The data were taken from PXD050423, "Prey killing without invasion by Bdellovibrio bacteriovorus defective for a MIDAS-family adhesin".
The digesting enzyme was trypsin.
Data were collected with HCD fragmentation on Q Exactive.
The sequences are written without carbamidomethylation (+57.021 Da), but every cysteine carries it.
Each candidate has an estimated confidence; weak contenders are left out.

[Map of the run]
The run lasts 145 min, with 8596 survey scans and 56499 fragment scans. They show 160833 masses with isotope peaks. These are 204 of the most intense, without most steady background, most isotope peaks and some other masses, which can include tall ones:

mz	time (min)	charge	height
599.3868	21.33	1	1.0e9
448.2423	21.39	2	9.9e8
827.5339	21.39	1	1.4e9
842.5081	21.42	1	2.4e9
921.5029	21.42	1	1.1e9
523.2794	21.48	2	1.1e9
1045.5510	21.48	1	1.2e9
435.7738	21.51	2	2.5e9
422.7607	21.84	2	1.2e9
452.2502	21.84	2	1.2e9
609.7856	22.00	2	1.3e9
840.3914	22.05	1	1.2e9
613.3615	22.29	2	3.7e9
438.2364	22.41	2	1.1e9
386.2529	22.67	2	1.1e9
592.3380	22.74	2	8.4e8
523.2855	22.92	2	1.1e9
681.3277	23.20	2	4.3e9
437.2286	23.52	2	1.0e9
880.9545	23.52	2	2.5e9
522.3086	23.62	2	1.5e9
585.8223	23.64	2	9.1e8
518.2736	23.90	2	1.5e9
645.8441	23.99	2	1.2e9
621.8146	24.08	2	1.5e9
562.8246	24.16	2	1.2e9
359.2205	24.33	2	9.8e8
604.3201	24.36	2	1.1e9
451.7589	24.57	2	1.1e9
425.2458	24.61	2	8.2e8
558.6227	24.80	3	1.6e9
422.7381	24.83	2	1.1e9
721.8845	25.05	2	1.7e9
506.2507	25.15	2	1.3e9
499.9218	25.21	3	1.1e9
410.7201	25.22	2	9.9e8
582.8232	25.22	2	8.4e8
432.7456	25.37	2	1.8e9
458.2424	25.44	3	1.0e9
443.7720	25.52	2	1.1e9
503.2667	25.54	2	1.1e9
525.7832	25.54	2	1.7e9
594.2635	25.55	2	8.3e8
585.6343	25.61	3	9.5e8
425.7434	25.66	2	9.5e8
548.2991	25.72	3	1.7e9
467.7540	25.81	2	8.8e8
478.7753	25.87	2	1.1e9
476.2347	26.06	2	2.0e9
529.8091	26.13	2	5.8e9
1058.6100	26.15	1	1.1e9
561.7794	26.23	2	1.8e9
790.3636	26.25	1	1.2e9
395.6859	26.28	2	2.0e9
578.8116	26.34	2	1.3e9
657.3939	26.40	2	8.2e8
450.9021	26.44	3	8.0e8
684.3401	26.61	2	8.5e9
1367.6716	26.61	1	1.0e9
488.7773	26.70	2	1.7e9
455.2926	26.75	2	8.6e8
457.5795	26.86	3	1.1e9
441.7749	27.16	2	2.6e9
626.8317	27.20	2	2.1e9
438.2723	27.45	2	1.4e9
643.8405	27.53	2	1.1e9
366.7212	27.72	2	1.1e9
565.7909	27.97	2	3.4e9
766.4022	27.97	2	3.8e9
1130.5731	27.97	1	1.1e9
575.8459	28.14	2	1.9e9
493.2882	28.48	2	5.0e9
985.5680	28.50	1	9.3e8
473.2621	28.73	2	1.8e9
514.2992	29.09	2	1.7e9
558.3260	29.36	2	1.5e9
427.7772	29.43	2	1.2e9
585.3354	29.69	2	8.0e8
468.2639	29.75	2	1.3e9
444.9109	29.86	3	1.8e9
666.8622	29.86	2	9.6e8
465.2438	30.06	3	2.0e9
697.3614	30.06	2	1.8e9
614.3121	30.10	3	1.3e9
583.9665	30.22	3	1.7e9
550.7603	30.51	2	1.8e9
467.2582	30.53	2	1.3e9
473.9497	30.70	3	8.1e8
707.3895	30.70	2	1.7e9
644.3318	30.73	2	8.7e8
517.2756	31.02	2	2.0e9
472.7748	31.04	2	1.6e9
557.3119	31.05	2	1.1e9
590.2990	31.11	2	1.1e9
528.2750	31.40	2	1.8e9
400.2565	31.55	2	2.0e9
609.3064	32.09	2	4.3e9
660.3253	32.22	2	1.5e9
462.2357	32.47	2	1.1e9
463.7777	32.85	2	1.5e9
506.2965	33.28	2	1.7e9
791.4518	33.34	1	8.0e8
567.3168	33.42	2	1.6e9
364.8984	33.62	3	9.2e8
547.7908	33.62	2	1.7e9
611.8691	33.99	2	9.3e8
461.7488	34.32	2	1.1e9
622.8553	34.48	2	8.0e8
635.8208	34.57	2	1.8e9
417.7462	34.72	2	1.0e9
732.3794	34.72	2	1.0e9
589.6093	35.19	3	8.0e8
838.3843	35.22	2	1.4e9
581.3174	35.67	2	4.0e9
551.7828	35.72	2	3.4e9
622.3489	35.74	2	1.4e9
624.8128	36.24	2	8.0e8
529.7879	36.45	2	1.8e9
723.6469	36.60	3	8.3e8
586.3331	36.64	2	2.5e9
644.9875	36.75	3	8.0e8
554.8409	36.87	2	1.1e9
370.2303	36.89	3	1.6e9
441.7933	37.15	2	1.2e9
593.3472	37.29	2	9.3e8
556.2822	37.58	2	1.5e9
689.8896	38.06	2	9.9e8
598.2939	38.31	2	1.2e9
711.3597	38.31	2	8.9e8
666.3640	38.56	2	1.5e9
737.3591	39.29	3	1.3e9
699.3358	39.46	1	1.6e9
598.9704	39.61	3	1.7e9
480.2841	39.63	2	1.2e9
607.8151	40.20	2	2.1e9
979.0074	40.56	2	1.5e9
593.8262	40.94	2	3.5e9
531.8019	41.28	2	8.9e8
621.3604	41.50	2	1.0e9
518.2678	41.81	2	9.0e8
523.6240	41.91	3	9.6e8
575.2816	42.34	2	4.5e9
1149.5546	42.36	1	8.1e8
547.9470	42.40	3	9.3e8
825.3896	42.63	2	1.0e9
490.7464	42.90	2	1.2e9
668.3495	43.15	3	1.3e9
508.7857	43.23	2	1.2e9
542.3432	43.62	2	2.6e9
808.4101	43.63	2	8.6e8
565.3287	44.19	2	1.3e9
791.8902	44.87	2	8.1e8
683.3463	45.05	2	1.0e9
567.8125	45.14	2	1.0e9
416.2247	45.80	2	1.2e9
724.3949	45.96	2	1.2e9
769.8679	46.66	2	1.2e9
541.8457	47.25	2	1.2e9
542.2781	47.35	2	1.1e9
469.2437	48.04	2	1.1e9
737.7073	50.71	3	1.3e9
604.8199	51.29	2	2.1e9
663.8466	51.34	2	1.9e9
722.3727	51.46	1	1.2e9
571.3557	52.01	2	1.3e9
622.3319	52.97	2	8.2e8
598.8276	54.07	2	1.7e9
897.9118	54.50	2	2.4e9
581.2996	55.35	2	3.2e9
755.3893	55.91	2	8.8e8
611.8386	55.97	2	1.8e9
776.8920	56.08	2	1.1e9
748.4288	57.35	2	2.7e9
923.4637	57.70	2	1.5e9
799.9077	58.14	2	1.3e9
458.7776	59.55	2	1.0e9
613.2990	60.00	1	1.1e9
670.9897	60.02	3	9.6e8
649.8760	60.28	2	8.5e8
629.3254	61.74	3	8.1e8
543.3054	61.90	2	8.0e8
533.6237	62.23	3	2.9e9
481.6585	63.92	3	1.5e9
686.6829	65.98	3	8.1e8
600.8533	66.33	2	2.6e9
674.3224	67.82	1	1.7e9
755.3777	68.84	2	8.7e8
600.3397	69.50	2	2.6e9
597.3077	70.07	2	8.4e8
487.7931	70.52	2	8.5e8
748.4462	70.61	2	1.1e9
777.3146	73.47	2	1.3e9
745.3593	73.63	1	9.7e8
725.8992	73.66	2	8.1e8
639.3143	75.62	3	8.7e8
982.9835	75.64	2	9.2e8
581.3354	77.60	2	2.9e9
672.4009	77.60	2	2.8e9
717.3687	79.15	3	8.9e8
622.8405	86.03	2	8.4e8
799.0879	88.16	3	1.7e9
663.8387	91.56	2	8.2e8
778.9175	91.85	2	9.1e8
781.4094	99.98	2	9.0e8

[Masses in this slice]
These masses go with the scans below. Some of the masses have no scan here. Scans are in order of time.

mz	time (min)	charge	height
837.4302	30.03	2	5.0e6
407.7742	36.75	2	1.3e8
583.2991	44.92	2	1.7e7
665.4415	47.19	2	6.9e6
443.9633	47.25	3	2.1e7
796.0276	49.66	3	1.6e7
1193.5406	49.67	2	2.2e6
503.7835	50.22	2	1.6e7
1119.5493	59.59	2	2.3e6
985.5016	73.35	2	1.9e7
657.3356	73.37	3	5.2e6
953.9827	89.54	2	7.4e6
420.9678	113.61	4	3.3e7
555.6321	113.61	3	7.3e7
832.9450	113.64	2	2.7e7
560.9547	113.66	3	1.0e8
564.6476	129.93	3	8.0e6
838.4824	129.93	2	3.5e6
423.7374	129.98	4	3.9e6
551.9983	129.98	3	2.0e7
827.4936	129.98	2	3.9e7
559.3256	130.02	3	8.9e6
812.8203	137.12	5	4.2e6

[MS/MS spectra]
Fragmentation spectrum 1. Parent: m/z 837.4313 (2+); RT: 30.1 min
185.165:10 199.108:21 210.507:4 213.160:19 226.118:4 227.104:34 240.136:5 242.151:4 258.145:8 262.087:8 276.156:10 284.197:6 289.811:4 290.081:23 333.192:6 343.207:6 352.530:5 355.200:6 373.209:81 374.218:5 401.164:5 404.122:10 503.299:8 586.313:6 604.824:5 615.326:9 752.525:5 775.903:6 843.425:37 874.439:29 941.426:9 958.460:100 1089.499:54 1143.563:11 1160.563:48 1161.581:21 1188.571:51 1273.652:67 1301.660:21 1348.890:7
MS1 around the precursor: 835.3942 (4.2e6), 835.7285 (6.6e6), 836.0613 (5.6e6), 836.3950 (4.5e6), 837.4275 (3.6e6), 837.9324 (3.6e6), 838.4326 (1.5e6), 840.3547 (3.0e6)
Sequences that fit: {"RSGASVGIDDMVIPEK": 0.90}
Peak labels: {"b10": 958.460, "y3": 373.209, "a13": 1273.652, "b11": 1089.499, "b12": 1188.571, "b9": 843.425, "PE internal": 227.104, "b13": 1301.660, "PE-CO internal": 199.108, "VI internal": 213.160, "VI-CO internal": 185.165, "y2": 276.156, "b7": 615.326, "b10-NH3": 941.426, "y2-H2O": 258.145, "y3-H2O": 355.200}

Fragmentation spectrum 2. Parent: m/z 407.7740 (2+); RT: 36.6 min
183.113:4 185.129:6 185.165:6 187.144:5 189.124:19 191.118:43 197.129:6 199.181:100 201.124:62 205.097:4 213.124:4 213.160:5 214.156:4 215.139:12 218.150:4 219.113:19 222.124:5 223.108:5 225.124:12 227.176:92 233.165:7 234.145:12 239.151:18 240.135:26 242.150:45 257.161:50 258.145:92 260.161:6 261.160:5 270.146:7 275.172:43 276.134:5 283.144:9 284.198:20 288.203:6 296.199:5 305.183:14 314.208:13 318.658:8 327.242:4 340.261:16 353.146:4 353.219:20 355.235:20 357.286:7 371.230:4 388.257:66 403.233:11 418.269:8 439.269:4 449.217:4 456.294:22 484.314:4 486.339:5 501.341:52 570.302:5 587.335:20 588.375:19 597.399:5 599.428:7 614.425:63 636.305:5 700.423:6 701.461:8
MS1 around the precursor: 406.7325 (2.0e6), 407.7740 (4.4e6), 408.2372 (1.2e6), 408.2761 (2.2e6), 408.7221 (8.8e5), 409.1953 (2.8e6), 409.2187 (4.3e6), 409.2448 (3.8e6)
Sequences that fit: {"SLLLLQK": 0.60, "something unlisted": 0.40}
Peak labels: {"y2-NH3": 258.145, "y3": 388.257, "y5": 614.425, "b2": 201.124, "y4": 501.341, "y2-H2O": 257.161, "y2": 275.172, "LLQ internal": 355.235, "LLL internal": 340.261, "b3": 314.208, "y5-NH3": 597.399, "b3-H2O": 296.199, "y4-NH3": 484.314, "y3-NH3": 371.230, "b2-H2O": 183.113}

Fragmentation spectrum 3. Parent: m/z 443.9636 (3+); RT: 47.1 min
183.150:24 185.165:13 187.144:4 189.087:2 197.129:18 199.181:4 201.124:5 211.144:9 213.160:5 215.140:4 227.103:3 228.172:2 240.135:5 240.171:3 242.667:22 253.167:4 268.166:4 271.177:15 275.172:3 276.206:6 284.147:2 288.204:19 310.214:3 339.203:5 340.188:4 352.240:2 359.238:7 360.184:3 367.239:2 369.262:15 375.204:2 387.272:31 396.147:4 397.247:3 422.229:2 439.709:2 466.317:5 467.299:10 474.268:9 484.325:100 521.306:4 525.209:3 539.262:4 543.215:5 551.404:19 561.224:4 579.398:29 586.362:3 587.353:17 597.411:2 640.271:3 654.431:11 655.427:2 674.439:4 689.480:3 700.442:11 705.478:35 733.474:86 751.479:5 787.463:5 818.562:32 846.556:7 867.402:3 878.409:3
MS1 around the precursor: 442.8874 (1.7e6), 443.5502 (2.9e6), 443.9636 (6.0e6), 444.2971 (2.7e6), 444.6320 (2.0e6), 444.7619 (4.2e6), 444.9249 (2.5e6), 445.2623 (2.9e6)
Sequences that fit: {"VIRPLPGLPVIR": 0.99}
Peak labels: {"y4": 484.325, "b7": 733.474, "a7": 705.478, "a8": 818.562, "y3": 387.272, "b5": 579.398, "PL-CO internal": 183.150, "y4++": 242.667, "a5": 551.404, "y2": 288.204, "PV internal": 197.129, "y2-NH3": 271.177, "b3": 369.262, "a2": 185.165, "y6": 654.431, "y4-NH3": 467.299, "PL internal": 211.144, "b8": 846.556, "b4": 466.317, "b2": 213.160, "y7": 751.479, "LPG internal": 268.166, "LPV internal": 310.214, "y5": 597.411, "b7++": 367.239}

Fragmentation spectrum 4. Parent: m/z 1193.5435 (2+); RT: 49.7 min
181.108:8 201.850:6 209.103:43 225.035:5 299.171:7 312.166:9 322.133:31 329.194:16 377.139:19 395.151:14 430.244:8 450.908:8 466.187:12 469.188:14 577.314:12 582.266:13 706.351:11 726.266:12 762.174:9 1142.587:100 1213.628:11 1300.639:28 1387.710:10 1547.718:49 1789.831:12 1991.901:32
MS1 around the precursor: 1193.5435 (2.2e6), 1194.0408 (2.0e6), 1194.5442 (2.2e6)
Sequences that fit: {"CPHAMEICSSAPPLEEFTPGR": 0.90}
Peak labels: {"y10": 1142.587, "y14": 1547.718, "HA internal": 209.103, "y18": 1991.901, "y12": 1300.639, "b3-H2O": 377.139, "y3": 329.194, "b3": 395.151, "HAME internal": 469.188, "y16": 1789.831, "b6": 726.266, "b4": 466.187, "y5": 577.314, "y11": 1213.628, "y6": 706.351, "y13": 1387.710, "y3-NH3": 312.166, "y4": 430.244, "HA-CO internal": 181.108}

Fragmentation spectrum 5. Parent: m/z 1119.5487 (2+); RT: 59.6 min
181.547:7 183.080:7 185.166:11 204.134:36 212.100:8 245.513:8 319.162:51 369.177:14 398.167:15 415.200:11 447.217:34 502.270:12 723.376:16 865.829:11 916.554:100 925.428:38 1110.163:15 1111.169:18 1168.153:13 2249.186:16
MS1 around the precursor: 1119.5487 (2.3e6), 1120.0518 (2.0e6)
Sequences that fit: {"VIGTATSENGAQAISDYLGAN(deam)GK": 0.60, "something unlisted": 0.40}
Peak labels: {"y3": 319.162, "y9": 925.428, "y2": 204.134, "y5": 447.217, "y7": 723.376, "a2": 185.166}

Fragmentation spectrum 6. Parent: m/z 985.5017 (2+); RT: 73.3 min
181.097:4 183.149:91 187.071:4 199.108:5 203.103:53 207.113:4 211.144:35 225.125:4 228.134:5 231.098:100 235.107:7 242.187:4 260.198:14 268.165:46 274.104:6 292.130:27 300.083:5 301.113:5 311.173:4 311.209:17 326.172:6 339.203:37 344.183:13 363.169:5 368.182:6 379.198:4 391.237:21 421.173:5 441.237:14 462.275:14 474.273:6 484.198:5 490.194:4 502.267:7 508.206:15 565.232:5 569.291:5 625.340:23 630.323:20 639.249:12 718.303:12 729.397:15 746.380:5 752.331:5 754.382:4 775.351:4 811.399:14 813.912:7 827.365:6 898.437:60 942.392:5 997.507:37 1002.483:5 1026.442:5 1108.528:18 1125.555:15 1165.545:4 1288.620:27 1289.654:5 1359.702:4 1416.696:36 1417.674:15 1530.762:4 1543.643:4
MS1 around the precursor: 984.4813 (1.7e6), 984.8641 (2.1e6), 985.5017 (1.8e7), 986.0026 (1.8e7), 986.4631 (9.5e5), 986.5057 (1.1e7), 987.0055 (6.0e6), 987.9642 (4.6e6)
Sequences that fit: {"TELPIGAYQVSGEYAMIK": 0.99}
Peak labels: {"b2": 231.098, "LP-CO internal": 183.149, "y8": 898.437, "a2": 203.103, "PIG internal": 268.165, "y9": 997.507, "PIGA internal": 339.203, "y13": 1416.696, "LP internal": 211.144, "y11": 1288.620, "YQ internal": 292.130, "y5": 625.340, "y3": 391.237, "PIGAYQ internal": 630.323, "y10-NH3": 1108.528, "y10": 1125.555, "y2": 260.198, "y4": 462.275, "b4": 441.237, "y7": 811.399, "b3": 344.183, "y15++": 813.912, "PIGAY internal": 502.267, "AY internal": 235.107, "b3-H2O": 326.172, "SGE internal": 274.104, "GEYA internal": 421.173, "QV internal": 228.134, "AYQ internal": 363.169, "GE internal": 187.071, "AY-CO internal": 207.113, "y6": 754.382, "y2-H2O": 242.187}

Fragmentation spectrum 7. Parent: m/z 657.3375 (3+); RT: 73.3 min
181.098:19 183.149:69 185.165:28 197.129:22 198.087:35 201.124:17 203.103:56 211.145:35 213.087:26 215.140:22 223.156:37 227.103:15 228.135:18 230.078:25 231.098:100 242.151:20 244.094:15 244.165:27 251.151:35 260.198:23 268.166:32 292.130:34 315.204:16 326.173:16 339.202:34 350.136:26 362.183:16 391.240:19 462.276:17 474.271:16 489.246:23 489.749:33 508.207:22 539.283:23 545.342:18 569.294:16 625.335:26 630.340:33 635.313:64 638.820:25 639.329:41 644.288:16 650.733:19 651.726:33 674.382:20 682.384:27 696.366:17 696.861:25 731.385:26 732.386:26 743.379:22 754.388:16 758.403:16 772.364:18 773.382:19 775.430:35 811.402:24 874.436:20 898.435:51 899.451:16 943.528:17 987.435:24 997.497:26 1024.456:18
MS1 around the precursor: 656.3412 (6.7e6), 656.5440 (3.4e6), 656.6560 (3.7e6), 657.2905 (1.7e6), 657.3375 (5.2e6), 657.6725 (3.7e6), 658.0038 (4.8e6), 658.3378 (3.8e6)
The same neutral mass as scan 6, in a different charge state and at about the same time. Recurring here: that scan's y2, y3, y4, y5, y6, y7, y8 and y9.
Sequences that fit: {"TELPIGAYQVSGEYAMIK": 0.99}
Peak labels: {"b2": 231.098, "a2": 203.103, "y8": 898.435, "PIGA internal": 339.202, "GAY internal": 292.130, "PIG internal": 268.166, "b7": 682.384, "b2-H2O": 213.087, "GEY internal": 350.136, "y9": 997.497, "y5": 625.335, "y7": 811.402, "y2": 260.198, "IGA internal": 242.151, "y3": 391.240, "y4": 462.276, "y6": 754.388, "b3-H2O": 326.173}

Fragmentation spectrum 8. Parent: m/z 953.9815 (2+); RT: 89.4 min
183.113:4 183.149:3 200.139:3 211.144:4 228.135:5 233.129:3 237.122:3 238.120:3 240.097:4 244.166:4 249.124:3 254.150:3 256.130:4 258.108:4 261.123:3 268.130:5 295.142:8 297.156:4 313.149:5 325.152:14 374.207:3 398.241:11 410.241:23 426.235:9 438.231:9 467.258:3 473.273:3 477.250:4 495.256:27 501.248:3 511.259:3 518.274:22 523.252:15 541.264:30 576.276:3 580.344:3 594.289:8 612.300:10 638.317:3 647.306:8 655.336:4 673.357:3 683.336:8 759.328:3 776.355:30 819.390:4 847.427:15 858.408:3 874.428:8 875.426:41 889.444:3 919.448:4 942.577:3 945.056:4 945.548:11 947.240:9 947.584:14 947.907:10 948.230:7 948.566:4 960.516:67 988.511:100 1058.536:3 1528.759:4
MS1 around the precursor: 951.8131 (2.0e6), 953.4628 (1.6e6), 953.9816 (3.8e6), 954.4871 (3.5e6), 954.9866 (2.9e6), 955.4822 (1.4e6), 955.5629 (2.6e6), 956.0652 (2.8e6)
Sequences that fit: {"RFVDEEVLPGTGLDAAAF": 0.90}
Peak labels: {"b8": 988.511, "a8": 960.516, "b7": 875.426, "PGTGLD internal": 541.264, "b6": 776.355, "b4": 518.274, "a7": 847.427, "PGTGL internal": 426.235, "b5": 647.306, "PGTG internal": 313.149, "DAA internal": 258.108, "y10": 919.448, "PGT internal": 256.130, "b14": 1528.759, "y2": 237.122, "b6-NH3": 759.328, "PGT-H2O internal": 238.120, "b4-NH3": 501.248, "b7-NH3": 858.408}

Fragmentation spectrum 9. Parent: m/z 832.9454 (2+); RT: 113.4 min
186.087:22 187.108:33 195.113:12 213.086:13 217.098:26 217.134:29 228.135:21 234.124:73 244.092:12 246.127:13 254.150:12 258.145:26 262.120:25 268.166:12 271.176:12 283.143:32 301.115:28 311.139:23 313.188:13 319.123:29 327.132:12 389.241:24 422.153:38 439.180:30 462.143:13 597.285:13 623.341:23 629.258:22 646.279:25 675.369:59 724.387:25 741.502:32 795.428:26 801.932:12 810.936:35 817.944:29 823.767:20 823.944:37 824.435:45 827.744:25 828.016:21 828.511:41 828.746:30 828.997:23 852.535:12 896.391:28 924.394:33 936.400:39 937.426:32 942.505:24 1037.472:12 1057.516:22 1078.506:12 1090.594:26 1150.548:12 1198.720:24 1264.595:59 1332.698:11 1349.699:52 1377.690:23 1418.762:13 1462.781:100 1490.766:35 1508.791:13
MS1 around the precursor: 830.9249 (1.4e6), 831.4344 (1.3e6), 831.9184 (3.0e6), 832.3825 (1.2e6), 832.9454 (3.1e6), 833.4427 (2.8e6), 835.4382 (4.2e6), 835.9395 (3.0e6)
Sequences that fit: {"SVEELNTELLNLLR with a sodium ion in place of a proton (+21.982 Da) (unlocalised)": 0.90}
Peak labels: {"a13": 1462.781, "y11++": 675.369, "b11": 1264.595, "a12": 1349.699, "precursor-NH3++": 824.435, "precursor-H2O++": 823.944, "b13": 1490.766, "b2": 187.108, "b8": 924.394, "y6": 741.502, "a8": 896.391, "y10": 1198.720, "b12": 1377.690, "b9": 1037.472, "y2-NH3": 271.176, "b10": 1150.548, "y7-H2O": 852.535, "y11-NH3": 1332.698}

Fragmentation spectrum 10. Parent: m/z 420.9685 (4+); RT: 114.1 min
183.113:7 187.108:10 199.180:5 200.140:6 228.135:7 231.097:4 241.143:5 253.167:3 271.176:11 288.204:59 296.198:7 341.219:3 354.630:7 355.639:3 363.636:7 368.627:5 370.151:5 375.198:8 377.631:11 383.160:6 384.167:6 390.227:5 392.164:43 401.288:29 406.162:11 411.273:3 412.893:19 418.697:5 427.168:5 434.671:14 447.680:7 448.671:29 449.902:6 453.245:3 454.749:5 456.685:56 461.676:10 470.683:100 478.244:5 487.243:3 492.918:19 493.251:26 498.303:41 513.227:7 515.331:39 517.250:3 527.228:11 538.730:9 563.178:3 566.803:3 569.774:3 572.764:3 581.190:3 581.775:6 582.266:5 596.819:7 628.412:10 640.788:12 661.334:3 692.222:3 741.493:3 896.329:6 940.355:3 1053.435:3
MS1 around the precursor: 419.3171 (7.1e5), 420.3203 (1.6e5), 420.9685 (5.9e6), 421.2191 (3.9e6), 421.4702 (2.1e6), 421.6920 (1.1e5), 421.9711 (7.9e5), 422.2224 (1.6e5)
Relative to scan 9, the neutral mass is about 15.97 Da heavier. The peaks in common include that scan's b2 and y6. Shifted by that mass: that scan's b8 to 940.355, b9 to 1053.435.
Sequences that fit: {"SVEELNTELLNLLR + a calcium ion in place of two protons (+37.947 Da) (site open)": 0.90}
Peak labels: {"y2": 288.204, "y4-NH3": 498.303, "y4": 515.331, "y3": 401.288, "y2-NH3": 271.176, "b2": 187.108, "y5": 628.412, "y7++": 454.749, "LLN internal": 341.219, "y6": 741.493, "b9": 1053.435, "b8": 940.355}

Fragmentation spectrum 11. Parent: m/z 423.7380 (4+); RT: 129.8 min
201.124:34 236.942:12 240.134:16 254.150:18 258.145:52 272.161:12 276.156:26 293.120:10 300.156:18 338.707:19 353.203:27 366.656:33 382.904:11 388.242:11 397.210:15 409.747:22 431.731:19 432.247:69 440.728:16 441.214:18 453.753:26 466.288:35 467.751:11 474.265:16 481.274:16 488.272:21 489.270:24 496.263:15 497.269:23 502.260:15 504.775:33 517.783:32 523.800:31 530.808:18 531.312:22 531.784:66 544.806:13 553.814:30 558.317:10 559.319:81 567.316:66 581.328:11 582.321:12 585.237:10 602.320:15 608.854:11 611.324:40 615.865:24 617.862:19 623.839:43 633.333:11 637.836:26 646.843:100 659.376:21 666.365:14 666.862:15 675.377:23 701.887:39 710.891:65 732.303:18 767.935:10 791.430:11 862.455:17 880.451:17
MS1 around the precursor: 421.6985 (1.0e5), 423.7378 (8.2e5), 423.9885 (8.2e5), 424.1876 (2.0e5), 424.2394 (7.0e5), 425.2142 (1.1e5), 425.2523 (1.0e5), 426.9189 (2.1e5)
Sequences that fit: no peptide assigned

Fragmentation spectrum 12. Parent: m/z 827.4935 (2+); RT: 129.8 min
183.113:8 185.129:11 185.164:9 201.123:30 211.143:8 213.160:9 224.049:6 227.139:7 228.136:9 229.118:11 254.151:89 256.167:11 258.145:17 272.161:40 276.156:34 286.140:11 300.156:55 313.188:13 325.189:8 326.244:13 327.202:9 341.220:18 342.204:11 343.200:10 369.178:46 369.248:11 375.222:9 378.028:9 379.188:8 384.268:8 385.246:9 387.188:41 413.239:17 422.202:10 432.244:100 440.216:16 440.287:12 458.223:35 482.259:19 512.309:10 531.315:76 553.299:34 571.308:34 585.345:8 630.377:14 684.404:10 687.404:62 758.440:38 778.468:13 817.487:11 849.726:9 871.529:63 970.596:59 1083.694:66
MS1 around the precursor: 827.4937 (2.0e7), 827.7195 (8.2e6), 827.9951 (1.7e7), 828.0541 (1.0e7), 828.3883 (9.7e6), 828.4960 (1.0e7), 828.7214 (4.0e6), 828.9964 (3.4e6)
Sequences that fit: {"ASLADIIVLAGVVGVEK": 0.99}
Peak labels: {"y4": 432.244, "b3-H2O": 254.151, "y5": 531.315, "y11": 1083.694, "y9": 871.529, "y7": 687.404, "y10": 970.596, "LAD internal": 300.156, "SLAD internal": 387.188, "b3": 272.161, "y8": 758.440, "b5": 458.223, "b6": 571.308, "b6-H2O": 553.299, "y2": 276.156, "SL internal": 201.123, "VLAG internal": 341.220, "y2-H2O": 258.145, "LADI internal": 413.239, "b5-H2O": 440.216, "y6": 630.377, "IIV internal": 326.244, "GVVG internal": 313.188, "DII internal": 342.204, "DI internal": 229.118, "LA internal": 185.129, "GVE internal": 286.140, "GVV internal": 256.167, "b4": 343.200, "b7": 684.404, "AGV internal": 228.136, "IV-CO internal": 185.164, "y3": 375.222, "IV internal": 213.160, "AGVV internal": 327.202, "b4-H2O": 325.189, "SL-H2O internal": 183.113}

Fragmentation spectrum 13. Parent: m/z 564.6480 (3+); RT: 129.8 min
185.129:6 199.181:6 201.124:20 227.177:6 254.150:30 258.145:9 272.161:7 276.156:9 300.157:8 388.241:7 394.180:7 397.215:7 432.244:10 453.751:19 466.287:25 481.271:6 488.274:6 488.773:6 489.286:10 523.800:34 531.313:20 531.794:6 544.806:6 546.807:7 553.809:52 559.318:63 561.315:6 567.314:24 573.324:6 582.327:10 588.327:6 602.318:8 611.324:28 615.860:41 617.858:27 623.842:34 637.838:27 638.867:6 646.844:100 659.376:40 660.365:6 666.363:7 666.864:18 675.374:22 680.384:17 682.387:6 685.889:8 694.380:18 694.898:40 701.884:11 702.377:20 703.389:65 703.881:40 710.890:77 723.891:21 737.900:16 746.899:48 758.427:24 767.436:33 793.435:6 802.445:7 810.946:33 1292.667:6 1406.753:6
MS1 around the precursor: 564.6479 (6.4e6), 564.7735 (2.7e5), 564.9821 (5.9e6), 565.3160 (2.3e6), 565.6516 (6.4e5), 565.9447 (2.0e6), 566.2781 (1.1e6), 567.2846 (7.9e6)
Sequences that fit: no peptide assigned

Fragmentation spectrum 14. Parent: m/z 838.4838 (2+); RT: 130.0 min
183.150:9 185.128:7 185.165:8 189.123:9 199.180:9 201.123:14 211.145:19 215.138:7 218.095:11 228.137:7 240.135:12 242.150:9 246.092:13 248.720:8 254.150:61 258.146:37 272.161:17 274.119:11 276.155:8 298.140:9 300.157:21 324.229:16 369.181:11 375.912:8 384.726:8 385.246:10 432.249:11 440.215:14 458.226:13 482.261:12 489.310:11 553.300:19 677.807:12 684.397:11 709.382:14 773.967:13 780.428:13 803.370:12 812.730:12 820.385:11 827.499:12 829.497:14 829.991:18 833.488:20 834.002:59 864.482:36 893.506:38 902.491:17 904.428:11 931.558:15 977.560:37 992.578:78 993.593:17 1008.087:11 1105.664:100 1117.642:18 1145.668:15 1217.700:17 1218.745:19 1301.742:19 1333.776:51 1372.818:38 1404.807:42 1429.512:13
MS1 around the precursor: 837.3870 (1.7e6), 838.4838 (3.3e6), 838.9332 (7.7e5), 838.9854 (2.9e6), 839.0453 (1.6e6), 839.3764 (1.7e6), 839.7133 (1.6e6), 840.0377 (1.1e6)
Sequences that fit: no reliable match

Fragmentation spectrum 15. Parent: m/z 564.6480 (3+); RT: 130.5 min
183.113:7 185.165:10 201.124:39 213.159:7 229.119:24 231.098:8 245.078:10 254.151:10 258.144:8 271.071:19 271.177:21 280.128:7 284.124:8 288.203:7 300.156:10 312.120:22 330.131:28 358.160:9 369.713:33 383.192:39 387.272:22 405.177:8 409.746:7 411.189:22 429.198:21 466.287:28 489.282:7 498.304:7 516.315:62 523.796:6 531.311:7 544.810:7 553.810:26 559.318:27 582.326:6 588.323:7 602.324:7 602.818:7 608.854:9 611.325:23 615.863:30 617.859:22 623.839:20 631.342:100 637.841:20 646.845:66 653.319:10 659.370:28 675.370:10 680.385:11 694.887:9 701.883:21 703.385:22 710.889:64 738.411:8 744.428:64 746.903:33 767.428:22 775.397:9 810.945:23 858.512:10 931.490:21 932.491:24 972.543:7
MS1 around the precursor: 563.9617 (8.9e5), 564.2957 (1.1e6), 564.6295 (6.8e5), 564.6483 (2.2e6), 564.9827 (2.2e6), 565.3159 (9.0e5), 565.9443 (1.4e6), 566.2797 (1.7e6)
Sequences that fit: {"ASLADIIVLAGVVGVEK with a calcium ion in place of two protons (+37.947 Da); the site is not settled": 0.35, "something unlisted": 0.65}
Peak labels: {"y14++": 710.889, "y16++": 810.945, "y15++": 767.428, "y14-H2O++": 701.883, "b3-H2O": 254.151, "y13++": 675.370, "y2-H2O": 258.144, "y5": 531.311}

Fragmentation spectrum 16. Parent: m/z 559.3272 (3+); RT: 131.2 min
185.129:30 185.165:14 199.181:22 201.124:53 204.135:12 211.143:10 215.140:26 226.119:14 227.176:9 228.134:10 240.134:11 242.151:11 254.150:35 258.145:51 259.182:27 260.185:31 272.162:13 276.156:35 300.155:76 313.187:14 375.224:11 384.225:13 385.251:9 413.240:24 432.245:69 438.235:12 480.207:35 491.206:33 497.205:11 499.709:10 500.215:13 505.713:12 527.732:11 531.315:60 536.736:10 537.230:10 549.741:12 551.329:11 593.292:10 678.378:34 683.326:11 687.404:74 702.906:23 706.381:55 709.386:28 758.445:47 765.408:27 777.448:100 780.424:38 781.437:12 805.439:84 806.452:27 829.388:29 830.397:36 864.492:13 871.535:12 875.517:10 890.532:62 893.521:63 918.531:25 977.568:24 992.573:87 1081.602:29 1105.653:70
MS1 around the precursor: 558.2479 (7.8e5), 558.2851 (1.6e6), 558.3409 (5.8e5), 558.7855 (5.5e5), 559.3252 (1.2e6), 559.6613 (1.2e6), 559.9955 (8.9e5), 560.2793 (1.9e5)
Compared with scan 12, this peptide measures about 21.99 Da heavier. Recurring here: scan 12's b3, y2, y3, y4, y5, y7, y8 and y9. Shifted by that mass: that scan's b5 to 480.207, b6 to 593.292, b7 to 706.381.
Sequences that fit: {"ASLADIIVLAGVVGVEK, carrying a sodium ion in place of a proton (+21.982 Da) at an undetermined site": 0.90}
Peak labels: {"a8": 777.448, "b8": 805.439, "y7": 687.404, "y4": 432.245, "a9": 890.532, "y5": 531.315, "b7": 706.381, "y2-H2O": 258.145, "y8": 758.445, "b5": 480.207, "y2": 276.156, "b3-H2O": 254.150, "a7": 678.378, "b9": 918.531, "y14++": 702.906, "GVVG internal": 313.187, "b3": 272.162, "y9": 871.535, "y3": 375.224, "LAG internal": 242.151, "AGV internal": 228.134, "b6": 593.292}

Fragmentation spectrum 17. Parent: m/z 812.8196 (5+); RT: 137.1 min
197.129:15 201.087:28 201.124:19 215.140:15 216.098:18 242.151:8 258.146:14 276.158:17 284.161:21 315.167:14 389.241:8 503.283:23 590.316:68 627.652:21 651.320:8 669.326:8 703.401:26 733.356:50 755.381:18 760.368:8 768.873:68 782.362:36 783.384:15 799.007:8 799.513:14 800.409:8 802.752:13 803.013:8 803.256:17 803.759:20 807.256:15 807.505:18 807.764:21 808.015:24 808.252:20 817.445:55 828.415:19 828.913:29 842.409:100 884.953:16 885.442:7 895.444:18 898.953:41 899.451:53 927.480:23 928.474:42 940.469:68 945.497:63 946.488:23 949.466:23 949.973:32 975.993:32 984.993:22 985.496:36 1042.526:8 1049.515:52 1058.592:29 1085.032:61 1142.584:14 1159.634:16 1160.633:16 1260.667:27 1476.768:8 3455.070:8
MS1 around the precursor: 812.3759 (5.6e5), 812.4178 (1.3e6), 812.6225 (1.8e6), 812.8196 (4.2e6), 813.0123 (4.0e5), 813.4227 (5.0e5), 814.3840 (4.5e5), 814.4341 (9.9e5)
Sequences that fit: {"LSACHNVLFTGHQAFLTAEALTSISQTTLQNLSNLEK via the M+2 peak": 0.75, "LSACHNVLFTGHQAFLTAEALTSISQ(deam)TTLQNLSNLEK via the M+1 peak": 0.20}
The extra dalton could be deamidation or an isotope peak.
Peak labels (first sequence): {"b15++": 842.409, "y5": 590.316, "b14++": 768.873, "b17-H2O++": 940.469, "y8": 945.497, "b20++": 1085.032, "y7": 817.445, "b16++ isotope": 899.451, "b19++": 1049.515, "b13++": 733.356, "y8-NH3": 928.474, "b16++": 898.953, "b7": 782.362, "b18++ isotope": 985.496, "b17++ isotope": 949.973, "b18-H2O++": 975.993, "y9": 1058.592, "AE internal": 201.087, "y6": 703.401, "b17++": 949.466, "y4": 503.283, "b18++": 984.993, "b2": 201.124, "SQ internal": 216.098, "b8": 895.444, "y2": 276.158, "y10 isotope": 1160.633, "y10": 1159.634, "LT-H2O internal": 197.129, "LT internal": 215.140, "NLS internal": 315.167, "y2-H2O": 258.146, "LQ internal": 242.151, "y7-NH3": 800.409, "y3": 389.241, "b12++": 669.326, "b9": 1042.526, "b14-NH3++": 760.368}

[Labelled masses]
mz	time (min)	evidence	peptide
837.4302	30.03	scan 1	RSGASVGIDDMVIPEK
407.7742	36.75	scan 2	SLLLLQK (uncertain)
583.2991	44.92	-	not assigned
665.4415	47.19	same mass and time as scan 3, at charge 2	VIRPLPGLPVIR
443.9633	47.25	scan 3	VIRPLPGLPVIR
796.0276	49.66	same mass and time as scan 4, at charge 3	CPHAMEICSSAPPLEEFTPGR
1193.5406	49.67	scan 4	CPHAMEICSSAPPLEEFTPGR
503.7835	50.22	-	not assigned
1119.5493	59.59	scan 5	VIGTATSENGAQAISDYLGAN(deam)GK (uncertain)
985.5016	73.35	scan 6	TELPIGAYQVSGEYAMIK
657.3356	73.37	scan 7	TELPIGAYQVSGEYAMIK
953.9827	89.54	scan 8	RFVDEEVLPGTGLDAAAF
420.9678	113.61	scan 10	SVEELNTELLNLLR plus a calcium ion in place of two protons (+37.947 Da), site not determined
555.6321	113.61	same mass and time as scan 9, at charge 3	SVEELNTELLNLLR with a sodium ion in place of a proton (+21.982 Da); the site is not settled
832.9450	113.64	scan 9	SVEELNTELLNLLR + a sodium ion in place of a proton (+21.982 Da) (site open)
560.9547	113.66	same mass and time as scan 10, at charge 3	SVEELNTELLNLLR plus a calcium ion in place of two protons (+37.947 Da), site not determined
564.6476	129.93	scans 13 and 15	ASLADIIVLAGVVGVEK with a calcium ion in place of two protons (+37.947 Da); the site is not settled (only a guess)
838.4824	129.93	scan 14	not assigned
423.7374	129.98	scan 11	not assigned
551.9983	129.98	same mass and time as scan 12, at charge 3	ASLADIIVLAGVVGVEK
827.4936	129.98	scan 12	ASLADIIVLAGVVGVEK
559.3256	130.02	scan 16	ASLADIIVLAGVVGVEK with a sodium ion in place of a proton (+21.982 Da) (unlocalised)
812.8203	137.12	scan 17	LSACHNVLFTGHQAFLTAEALTSISQTTLQNLSNLEK via the M+2 peak (uncertain)